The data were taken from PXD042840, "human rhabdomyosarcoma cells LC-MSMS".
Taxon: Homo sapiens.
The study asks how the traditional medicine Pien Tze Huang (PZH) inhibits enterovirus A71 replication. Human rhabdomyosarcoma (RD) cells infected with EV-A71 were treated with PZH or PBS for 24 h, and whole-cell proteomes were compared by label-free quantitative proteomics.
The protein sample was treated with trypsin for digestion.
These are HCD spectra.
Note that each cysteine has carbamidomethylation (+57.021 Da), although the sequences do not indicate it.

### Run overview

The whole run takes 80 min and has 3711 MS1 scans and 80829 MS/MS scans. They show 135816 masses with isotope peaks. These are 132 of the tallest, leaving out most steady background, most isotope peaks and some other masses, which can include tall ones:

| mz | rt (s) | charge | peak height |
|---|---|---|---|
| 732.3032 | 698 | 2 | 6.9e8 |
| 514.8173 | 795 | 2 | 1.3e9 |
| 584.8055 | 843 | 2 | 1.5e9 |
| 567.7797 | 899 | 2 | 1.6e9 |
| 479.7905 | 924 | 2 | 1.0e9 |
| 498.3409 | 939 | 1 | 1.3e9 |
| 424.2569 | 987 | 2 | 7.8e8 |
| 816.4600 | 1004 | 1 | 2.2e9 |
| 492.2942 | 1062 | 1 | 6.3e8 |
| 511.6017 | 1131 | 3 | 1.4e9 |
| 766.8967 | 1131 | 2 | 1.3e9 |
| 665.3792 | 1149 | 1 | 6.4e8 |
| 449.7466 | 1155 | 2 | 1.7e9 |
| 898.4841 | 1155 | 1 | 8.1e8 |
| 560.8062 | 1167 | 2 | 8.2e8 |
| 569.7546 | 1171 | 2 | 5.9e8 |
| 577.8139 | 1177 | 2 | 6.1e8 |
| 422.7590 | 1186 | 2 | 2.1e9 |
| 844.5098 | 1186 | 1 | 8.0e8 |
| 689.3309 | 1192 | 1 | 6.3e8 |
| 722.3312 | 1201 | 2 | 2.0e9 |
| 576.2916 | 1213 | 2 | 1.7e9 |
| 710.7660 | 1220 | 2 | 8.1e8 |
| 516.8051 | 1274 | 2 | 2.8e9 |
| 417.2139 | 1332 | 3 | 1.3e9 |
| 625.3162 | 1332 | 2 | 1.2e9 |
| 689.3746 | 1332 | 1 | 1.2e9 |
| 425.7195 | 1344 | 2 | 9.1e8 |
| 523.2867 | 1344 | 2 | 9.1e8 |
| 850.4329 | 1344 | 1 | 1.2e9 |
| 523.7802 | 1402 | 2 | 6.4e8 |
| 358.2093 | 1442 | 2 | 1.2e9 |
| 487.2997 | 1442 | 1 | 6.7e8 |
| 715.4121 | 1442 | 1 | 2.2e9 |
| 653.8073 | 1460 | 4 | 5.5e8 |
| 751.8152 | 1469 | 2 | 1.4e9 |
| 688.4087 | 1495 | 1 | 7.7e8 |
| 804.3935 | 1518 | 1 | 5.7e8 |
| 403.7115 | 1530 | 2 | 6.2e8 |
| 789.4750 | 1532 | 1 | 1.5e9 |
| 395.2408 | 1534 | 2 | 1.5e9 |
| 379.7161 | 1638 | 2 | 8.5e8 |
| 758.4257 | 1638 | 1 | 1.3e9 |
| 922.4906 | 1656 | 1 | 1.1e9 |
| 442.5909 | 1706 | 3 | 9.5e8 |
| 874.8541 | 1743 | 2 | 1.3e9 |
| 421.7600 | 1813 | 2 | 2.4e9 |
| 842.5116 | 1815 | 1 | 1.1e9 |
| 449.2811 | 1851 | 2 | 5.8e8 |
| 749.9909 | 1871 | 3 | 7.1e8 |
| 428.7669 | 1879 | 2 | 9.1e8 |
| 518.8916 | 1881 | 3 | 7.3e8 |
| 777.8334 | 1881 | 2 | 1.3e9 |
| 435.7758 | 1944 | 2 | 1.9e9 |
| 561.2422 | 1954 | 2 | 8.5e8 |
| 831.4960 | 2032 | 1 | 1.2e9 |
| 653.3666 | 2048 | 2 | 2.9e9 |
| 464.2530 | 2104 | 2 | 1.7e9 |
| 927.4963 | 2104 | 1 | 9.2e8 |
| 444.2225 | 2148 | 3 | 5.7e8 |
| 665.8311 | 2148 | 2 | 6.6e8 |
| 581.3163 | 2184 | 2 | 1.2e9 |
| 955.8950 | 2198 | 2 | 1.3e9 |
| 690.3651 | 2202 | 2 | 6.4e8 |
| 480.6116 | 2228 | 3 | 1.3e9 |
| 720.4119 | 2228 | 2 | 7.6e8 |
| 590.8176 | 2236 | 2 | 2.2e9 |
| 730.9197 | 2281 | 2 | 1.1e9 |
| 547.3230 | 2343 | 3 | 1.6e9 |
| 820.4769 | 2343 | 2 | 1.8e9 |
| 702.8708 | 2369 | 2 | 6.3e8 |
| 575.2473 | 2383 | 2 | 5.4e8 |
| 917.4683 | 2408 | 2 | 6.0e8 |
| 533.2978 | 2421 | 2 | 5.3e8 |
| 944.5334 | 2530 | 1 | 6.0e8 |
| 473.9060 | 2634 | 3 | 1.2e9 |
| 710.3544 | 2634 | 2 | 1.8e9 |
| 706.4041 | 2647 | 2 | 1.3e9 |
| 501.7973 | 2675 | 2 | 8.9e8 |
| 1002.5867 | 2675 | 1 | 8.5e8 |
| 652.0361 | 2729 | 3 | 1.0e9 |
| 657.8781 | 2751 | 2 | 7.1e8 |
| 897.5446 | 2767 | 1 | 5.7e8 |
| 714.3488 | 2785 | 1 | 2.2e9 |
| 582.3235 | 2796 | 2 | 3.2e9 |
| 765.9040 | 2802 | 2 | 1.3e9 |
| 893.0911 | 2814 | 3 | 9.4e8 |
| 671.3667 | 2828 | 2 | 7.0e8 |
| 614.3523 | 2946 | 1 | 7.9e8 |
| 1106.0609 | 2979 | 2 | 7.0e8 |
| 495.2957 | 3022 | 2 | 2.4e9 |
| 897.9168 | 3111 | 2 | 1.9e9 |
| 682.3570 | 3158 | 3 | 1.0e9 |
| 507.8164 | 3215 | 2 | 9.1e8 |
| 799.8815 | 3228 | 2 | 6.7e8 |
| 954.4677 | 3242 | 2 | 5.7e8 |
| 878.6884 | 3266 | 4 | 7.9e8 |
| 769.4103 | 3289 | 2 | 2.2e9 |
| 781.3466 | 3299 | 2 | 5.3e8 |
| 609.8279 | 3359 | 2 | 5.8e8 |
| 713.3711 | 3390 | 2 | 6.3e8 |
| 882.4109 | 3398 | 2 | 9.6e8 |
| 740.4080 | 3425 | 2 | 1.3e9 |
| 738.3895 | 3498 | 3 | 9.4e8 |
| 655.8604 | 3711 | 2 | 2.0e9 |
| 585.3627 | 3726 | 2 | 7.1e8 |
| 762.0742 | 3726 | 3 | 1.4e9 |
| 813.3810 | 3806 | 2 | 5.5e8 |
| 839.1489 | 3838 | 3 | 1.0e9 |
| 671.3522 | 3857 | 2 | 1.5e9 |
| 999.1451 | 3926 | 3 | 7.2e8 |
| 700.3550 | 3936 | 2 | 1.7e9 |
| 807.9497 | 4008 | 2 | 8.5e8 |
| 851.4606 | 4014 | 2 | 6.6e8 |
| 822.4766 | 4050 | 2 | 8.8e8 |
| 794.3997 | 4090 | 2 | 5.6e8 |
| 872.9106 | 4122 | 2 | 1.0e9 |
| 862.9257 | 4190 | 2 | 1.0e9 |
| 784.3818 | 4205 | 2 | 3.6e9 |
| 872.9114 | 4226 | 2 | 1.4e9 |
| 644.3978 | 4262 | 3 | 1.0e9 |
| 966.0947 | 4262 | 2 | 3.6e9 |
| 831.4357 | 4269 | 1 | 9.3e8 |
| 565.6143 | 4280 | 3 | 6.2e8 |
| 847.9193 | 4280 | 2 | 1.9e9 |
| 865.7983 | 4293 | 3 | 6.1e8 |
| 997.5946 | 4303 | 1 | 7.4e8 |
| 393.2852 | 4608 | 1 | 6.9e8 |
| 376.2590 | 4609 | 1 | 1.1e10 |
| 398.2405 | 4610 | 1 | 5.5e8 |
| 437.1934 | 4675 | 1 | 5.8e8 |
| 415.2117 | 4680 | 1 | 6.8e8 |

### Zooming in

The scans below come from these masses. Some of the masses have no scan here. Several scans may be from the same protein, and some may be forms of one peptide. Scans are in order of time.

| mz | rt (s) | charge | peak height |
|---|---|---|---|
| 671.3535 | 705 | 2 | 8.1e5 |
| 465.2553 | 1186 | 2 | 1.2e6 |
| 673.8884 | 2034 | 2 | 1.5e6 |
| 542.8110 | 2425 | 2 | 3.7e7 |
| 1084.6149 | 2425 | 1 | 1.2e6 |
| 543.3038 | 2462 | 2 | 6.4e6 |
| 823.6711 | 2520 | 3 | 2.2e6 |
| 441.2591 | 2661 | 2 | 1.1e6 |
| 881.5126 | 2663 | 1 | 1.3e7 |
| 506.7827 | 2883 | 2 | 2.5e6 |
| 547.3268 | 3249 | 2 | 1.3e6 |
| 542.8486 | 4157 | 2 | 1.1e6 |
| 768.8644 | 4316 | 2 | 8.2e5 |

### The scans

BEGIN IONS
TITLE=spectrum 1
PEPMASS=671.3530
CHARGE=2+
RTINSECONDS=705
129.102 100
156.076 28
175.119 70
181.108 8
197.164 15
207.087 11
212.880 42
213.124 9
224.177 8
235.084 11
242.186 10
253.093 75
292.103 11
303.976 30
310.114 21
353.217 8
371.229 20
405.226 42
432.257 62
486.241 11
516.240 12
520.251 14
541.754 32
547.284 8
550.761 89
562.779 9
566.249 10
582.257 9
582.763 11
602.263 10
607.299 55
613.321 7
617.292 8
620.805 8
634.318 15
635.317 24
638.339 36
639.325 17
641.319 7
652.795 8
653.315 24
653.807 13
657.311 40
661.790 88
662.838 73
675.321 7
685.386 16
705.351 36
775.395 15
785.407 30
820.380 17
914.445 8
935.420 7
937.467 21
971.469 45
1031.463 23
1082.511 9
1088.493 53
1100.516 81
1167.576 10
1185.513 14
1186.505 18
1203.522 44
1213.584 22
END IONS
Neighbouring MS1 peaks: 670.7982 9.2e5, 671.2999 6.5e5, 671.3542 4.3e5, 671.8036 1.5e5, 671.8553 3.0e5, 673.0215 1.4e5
Possible sequences:
1) KIEGEKHDMVR (high, 99%)
Protein: Beta-catenin-like protein 1 (CTNNBL1, Q8WYA6)
Peaks accounted for:
175.119,y1
405.226,y3
520.251,y4
657.311,y5
785.407,y6
914.445,y7
971.469,y8
486.241,y8^2
1100.516,y9
550.761,y9^2
1213.584,y10
607.299,y10^2
242.186,b2
371.229,b3
685.386,b6
937.467,b8
1167.576,b10
1082.511,y9-18
541.754,y9-18^2
224.177,b2-18
353.217,b3-18
662.838,prec-17^2
253.093,internal-HD

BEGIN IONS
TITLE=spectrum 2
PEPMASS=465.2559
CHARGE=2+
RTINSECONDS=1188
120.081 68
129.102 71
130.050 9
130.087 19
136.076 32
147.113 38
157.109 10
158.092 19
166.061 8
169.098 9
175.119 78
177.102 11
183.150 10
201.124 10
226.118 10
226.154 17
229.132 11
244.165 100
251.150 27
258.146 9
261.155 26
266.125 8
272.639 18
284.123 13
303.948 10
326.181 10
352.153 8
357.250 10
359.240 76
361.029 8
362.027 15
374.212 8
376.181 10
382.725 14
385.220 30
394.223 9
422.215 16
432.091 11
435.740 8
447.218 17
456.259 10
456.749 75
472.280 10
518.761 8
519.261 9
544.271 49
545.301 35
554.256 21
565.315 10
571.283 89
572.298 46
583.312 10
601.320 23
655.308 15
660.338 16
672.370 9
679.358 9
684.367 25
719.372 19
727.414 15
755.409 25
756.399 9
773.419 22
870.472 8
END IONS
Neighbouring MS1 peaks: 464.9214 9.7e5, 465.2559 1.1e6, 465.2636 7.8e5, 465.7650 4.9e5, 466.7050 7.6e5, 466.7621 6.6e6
Possible sequences:
1) KEEKPNGK (medium, 65%)
Protein: Ribosome-binding protein 1 (RRBP1, Q9P2E9), if the peptide is right
Peaks accounted for:
147.113,y1
672.370,y6
258.146,b2
129.102,y1-18
130.087,y1-17
456.259,prec-18^2
456.749,prec-17^2

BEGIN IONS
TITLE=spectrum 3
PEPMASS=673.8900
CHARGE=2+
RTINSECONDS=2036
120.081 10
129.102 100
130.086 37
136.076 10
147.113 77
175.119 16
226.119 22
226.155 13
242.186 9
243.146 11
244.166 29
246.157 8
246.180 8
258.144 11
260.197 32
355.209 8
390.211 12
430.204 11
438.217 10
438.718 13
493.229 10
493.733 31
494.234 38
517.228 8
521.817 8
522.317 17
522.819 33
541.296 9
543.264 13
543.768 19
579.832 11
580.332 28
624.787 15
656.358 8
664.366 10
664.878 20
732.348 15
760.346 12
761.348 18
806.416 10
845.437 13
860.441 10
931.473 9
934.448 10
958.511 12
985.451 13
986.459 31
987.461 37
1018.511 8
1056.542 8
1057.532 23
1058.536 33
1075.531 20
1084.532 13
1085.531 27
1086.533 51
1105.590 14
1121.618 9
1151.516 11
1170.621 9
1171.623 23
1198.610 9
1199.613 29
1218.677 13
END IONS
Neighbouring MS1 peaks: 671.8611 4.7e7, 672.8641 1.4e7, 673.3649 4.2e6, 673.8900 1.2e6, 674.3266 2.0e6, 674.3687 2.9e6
Possible sequences:
1) KPGTAVVEFATVK (fairly high, 90%)
Protein: DnaJ homolog subfamily C member 17 (DNAJC17, Q9NVM6)
Peaks accounted for:
147.113,y1
246.180,y2
1121.618,y11
1218.677,y12
226.155,b2
129.102,y1-18
130.086,y1-17
664.878,prec-18^2
120.081,immonium F
Likely also present: GDVGSADIQDLEK, charge 2, m/z 673.83; its peaks: y7 860.441, y8 931.473, y9 1018.511, y10 1075.531

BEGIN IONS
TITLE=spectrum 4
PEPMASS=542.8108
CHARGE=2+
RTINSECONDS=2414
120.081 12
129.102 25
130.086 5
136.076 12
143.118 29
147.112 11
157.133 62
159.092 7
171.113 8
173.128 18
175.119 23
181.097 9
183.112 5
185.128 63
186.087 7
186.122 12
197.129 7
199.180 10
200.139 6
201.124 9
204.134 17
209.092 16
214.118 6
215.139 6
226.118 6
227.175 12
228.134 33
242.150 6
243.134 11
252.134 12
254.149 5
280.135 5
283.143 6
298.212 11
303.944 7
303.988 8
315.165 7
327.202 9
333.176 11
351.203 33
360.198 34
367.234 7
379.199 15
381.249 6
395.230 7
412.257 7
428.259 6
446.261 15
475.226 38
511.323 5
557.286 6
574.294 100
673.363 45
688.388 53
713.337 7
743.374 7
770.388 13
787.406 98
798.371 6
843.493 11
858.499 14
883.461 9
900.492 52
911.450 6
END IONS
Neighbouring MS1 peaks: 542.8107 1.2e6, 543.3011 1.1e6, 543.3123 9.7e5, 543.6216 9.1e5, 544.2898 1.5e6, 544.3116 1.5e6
Possible sequences:
1) ALLNVVDNAR (high, 99%)
Protein: 5'-3' exonuclease PLD3 (PLD3, Q8IV08)
Peaks accounted for:
175.119,y1
360.198,y3
475.226,y4
574.294,y5
673.363,y6
787.406,y7
900.492,y8
185.128,b2
298.212,b3
412.257,b4
511.323,b5
883.461,y8-17
395.230,b4-17
157.133,a2
186.087,internal-NA
186.122,internal-NV-28
199.180,internal-LL-28
200.139,internal-LN-28
214.118,internal-NV
227.175,internal-LL
228.134,internal-LN
327.202,internal-LNV

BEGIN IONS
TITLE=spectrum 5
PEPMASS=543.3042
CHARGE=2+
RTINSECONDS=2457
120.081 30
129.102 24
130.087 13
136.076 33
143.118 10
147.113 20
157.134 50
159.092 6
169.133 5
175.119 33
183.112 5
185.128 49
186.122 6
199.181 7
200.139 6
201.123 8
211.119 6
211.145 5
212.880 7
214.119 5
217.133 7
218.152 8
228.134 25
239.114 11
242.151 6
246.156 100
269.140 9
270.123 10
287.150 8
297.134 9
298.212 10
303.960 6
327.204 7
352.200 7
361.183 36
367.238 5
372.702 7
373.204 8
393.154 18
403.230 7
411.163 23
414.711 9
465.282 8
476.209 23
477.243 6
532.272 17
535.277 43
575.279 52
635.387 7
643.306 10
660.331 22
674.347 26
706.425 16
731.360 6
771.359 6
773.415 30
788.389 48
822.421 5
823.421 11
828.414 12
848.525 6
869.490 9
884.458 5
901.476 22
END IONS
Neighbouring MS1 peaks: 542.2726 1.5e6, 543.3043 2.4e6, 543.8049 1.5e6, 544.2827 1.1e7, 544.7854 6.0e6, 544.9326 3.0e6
Relative to scan 4, this peptide measures about 0.99 Da heavier. Recurring here: scan 4's b2, b3 and y1. Shifted by that mass: that scan's y3 to 361.183, y4 to 476.209, y5 to 575.279, y6 to 674.347, y7 to 788.389.
Possible sequences:
1) ALLNVVDN(deam)AR (high, 99%)
Protein: 5'-3' exonuclease PLD3 (PLD3, Q8IV08)
Peaks accounted for:
175.119,y1
246.156,y2
361.183,y3
476.209,y4
575.279,y5
674.347,y6
788.389,y7
901.476,y8
185.128,b2
298.212,b3
771.359,y7-17
823.421,b8-17
157.134,a2
186.122,internal-NV-28
200.139,internal-LN-28
214.119,internal-NV
228.134,internal-LN
327.204,internal-LNV

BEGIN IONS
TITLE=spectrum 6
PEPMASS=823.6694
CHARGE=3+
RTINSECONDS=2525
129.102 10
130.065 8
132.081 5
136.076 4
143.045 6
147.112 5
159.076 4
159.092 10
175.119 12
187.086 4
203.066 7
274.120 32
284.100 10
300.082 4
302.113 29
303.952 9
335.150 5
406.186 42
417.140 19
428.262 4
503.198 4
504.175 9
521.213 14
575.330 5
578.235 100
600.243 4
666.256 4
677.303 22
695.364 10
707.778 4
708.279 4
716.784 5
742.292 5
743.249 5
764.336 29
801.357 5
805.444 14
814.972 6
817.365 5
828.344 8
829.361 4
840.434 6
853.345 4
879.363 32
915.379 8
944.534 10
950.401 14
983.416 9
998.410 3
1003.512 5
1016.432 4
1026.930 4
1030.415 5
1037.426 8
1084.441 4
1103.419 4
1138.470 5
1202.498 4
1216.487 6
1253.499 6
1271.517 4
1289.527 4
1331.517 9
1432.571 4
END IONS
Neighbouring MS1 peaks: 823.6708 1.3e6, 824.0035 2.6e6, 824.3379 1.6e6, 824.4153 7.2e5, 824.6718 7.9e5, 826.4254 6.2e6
Possible sequences:
1) DWDSPYSHDLDTSADSVGN(deam)ACR (high, 99%)
Protein: 5'-3' exonuclease PLD3 (PLD3, Q8IV08)
Peaks accounted for:
175.119,y1
335.150,y2
406.186,y3
521.213,y4
578.235,y5
677.303,y6
764.336,y7
879.363,y8
950.401,y9
1037.426,y10
1138.470,y11
1253.499,y12
983.416,y18^2
1026.930,y19^2
1084.441,y20^2
302.113,b2
417.140,b3
504.175,b4
1216.487,b10
1331.517,b11
666.256,b11^2
1432.571,b12
716.784,b12^2
284.100,b2-18
707.778,b12-18^2
274.120,a2
159.076,internal-SA
203.066,internal-DS
600.243,internal-PYSHD
136.076,immonium Y
159.092,immonium W
708.279,b12-18^2 iso1

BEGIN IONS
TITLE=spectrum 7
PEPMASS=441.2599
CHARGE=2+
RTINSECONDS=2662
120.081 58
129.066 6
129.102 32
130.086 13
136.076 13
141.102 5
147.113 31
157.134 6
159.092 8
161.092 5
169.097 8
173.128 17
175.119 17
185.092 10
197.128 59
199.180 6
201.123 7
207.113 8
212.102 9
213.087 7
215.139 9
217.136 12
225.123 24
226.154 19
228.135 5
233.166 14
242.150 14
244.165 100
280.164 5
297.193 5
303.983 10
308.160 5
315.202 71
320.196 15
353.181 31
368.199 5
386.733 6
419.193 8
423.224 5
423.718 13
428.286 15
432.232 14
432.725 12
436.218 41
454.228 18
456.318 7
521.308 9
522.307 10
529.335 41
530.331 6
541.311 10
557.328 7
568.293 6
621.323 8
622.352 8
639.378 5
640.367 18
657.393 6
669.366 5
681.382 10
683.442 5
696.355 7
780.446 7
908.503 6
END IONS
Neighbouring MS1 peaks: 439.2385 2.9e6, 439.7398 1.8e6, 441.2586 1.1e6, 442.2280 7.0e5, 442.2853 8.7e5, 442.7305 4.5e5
Possible sequences:
1) (pyro)-QLQTLAPK (high, 99%)
Protein: 5'-3' exonuclease PLD3 (PLD3, Q8IV08)
Peaks accounted for:
147.113,y1
244.165,y2
315.202,y3
428.286,y4
529.335,y5
657.393,y6
225.123,b2
353.181,b3
454.228,b4
129.102,y1-18
130.086,y1-17
226.154,y2-18
297.193,y3-18
639.378,y6-18
640.367,y6-17
320.196,y6-18^2
207.113,b2-18
436.218,b4-18
621.323,b6-17
197.128,a2
141.102,internal-AP-28
169.097,internal-AP
215.139,internal-TL
242.150,internal-LQ

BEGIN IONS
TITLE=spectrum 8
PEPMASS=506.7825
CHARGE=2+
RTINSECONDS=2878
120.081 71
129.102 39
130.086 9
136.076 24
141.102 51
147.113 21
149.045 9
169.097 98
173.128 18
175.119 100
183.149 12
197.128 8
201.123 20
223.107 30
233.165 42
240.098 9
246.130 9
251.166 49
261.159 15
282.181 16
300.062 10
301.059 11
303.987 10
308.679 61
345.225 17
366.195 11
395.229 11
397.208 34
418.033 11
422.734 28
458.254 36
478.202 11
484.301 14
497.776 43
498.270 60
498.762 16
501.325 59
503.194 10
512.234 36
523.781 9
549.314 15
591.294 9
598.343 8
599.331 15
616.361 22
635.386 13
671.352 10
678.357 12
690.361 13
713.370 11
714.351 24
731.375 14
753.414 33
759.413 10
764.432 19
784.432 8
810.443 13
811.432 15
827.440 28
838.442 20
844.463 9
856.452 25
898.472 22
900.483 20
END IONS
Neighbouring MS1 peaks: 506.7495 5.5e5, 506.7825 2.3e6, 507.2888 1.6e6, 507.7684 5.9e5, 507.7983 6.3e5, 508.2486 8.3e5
Possible sequences:
1) PAIDDGLRR (high, 99%)
Protein: 5'-3' exonuclease PLD3 (PLD3, Q8IV08)
Peaks accounted for:
175.119,y1
501.325,y4
251.166,y4^2
308.679,y5^2
731.375,y6
366.195,y6^2
844.463,y7
422.734,y7^2
458.254,y8^2
169.097,b2
282.181,b3
397.208,b4
512.234,b5
838.442,b8
484.301,y4-17
598.343,y5-18
599.331,y5-17
713.370,y6-18
714.351,y6-17
827.440,y7-17
898.472,y8-17
141.102,a2
810.443,a8
497.776,prec-18^2
498.270,prec-17^2

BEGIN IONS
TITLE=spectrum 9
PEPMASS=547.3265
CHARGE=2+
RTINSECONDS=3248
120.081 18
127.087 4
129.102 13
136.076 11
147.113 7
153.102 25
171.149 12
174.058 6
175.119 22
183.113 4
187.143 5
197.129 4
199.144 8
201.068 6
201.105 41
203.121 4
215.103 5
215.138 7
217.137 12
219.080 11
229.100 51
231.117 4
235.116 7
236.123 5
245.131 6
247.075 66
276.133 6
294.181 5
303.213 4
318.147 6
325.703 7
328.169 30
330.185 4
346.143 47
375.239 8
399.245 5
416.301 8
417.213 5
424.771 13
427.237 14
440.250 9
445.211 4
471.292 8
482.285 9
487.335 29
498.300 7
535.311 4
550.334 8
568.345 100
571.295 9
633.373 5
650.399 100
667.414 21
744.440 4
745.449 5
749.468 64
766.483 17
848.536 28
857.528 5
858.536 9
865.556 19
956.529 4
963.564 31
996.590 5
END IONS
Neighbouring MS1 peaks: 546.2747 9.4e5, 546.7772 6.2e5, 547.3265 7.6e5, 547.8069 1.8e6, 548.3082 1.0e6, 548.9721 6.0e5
Possible sequences:
1) PMVVVPPVGAK (high, 99%)
Protein: Ribosome-binding protein 1 (RRBP1, Q9P2E9)
Peaks accounted for:
147.113,y1
471.292,y5
568.345,y6
667.414,y7
766.483,y8
865.556,y9
996.590,y10
229.100,b2
328.169,b3
427.237,b4
129.102,y1-18
201.105,a2
399.245,a4
171.149,internal-VV-28
197.129,internal-VP
199.144,internal-VV
203.121,internal-MV-28
231.117,internal-MV
294.181,internal-VPP
330.185,internal-MVV

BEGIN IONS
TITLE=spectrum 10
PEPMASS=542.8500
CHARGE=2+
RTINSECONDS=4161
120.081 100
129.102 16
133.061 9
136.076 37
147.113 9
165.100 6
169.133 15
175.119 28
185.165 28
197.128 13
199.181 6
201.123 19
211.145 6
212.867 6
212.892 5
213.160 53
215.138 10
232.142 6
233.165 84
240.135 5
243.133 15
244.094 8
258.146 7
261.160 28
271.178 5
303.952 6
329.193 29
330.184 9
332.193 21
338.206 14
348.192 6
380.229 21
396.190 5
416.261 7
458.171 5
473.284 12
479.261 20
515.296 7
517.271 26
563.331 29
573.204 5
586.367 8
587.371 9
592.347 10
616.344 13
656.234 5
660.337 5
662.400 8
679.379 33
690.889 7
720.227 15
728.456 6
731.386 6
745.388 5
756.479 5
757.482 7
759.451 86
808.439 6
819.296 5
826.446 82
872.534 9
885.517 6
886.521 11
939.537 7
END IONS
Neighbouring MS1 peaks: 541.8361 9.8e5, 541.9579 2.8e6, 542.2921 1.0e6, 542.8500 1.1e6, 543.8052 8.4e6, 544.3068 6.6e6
Possible sequences:
1) VLIPVFALGR (high, 99%)
Protein: Integrator complex subunit 11 (INTS11, Q5TA45)
Peaks accounted for:
175.119,y1
232.142,y2
416.261,y4
563.331,y5
662.400,y6
759.451,y7
380.229,y7^2
872.534,y8
213.160,b2
185.165,a2
120.081,immonium F
Likely also present: FLFSLFGQK, charge 2, m/z 543.81; its peaks: y1 147.113, b2 261.160, y3 332.193, y4 479.261, y5 592.347, y6 679.379, y7 826.446

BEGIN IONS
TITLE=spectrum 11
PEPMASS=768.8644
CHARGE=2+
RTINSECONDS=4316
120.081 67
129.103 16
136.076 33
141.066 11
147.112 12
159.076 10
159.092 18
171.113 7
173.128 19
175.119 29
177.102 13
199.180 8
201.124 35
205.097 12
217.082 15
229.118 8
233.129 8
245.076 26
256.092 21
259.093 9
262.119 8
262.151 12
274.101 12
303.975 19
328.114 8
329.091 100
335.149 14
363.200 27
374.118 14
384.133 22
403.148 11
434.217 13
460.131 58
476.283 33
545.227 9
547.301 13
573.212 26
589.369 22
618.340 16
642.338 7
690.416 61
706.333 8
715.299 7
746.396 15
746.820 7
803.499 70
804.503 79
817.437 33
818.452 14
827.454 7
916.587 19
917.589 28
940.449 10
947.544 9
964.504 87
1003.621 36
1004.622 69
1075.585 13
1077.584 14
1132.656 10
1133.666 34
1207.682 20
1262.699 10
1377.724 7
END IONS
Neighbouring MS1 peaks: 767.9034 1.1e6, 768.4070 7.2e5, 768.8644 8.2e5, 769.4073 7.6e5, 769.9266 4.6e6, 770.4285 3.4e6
Possible sequences:
1) CGQ(-nh3)MIFAQALVCR (medium, 75%)
Protein: Cysteine protease ATG4B (ATG4B, Q9Y4P1), if the peptide is right
Peaks accounted for:
175.119,y1
335.149,y2
434.217,y3
547.301,y4
618.340,y5
746.396,y6
817.437,y7
964.504,y8
1077.584,y9
329.091,b3
460.131,b4
573.212,b5
120.081,immonium F

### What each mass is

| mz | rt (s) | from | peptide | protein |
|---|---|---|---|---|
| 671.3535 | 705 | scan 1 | KIEGEKHDMVR | CTNNBL1 |
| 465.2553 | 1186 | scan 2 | KEEKPNGK (uncertain) | RRBP1, if the peptide is right |
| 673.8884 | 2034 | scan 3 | KPGTAVVEFATVK | DNAJC17 |
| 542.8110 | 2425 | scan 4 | ALLNVVDNAR | PLD3 |
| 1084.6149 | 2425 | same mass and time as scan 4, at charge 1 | ALLNVVDNAR | PLD3 |
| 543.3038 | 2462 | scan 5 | ALLNVVDN(deam)AR | PLD3 |
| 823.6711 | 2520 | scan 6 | DWDSPYSHDLDTSADSVGN(deam)ACR | PLD3 |
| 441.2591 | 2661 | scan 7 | (pyro)-QLQTLAPK | PLD3 |
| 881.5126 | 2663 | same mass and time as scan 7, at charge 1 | (pyro)-QLQTLAPK | PLD3 |
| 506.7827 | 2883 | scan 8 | PAIDDGLRR | PLD3 |
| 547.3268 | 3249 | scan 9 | PMVVVPPVGAK | RRBP1 |
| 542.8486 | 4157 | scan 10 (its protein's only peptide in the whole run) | VLIPVFALGR | INTS11 (rests on one peptide) |
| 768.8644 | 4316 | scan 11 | CGQ(-nh3)MIFAQALVCR (uncertain) | ATG4B, if the peptide is right |

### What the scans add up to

- Scans 4, 5, 6, 7 and 8: 4 peptides of 5'-3' exonuclease PLD3 (PLD3, Q8IV08). These scans cover residues 150-157, 310-319, 343-351 and 467-488 of its 490 residues.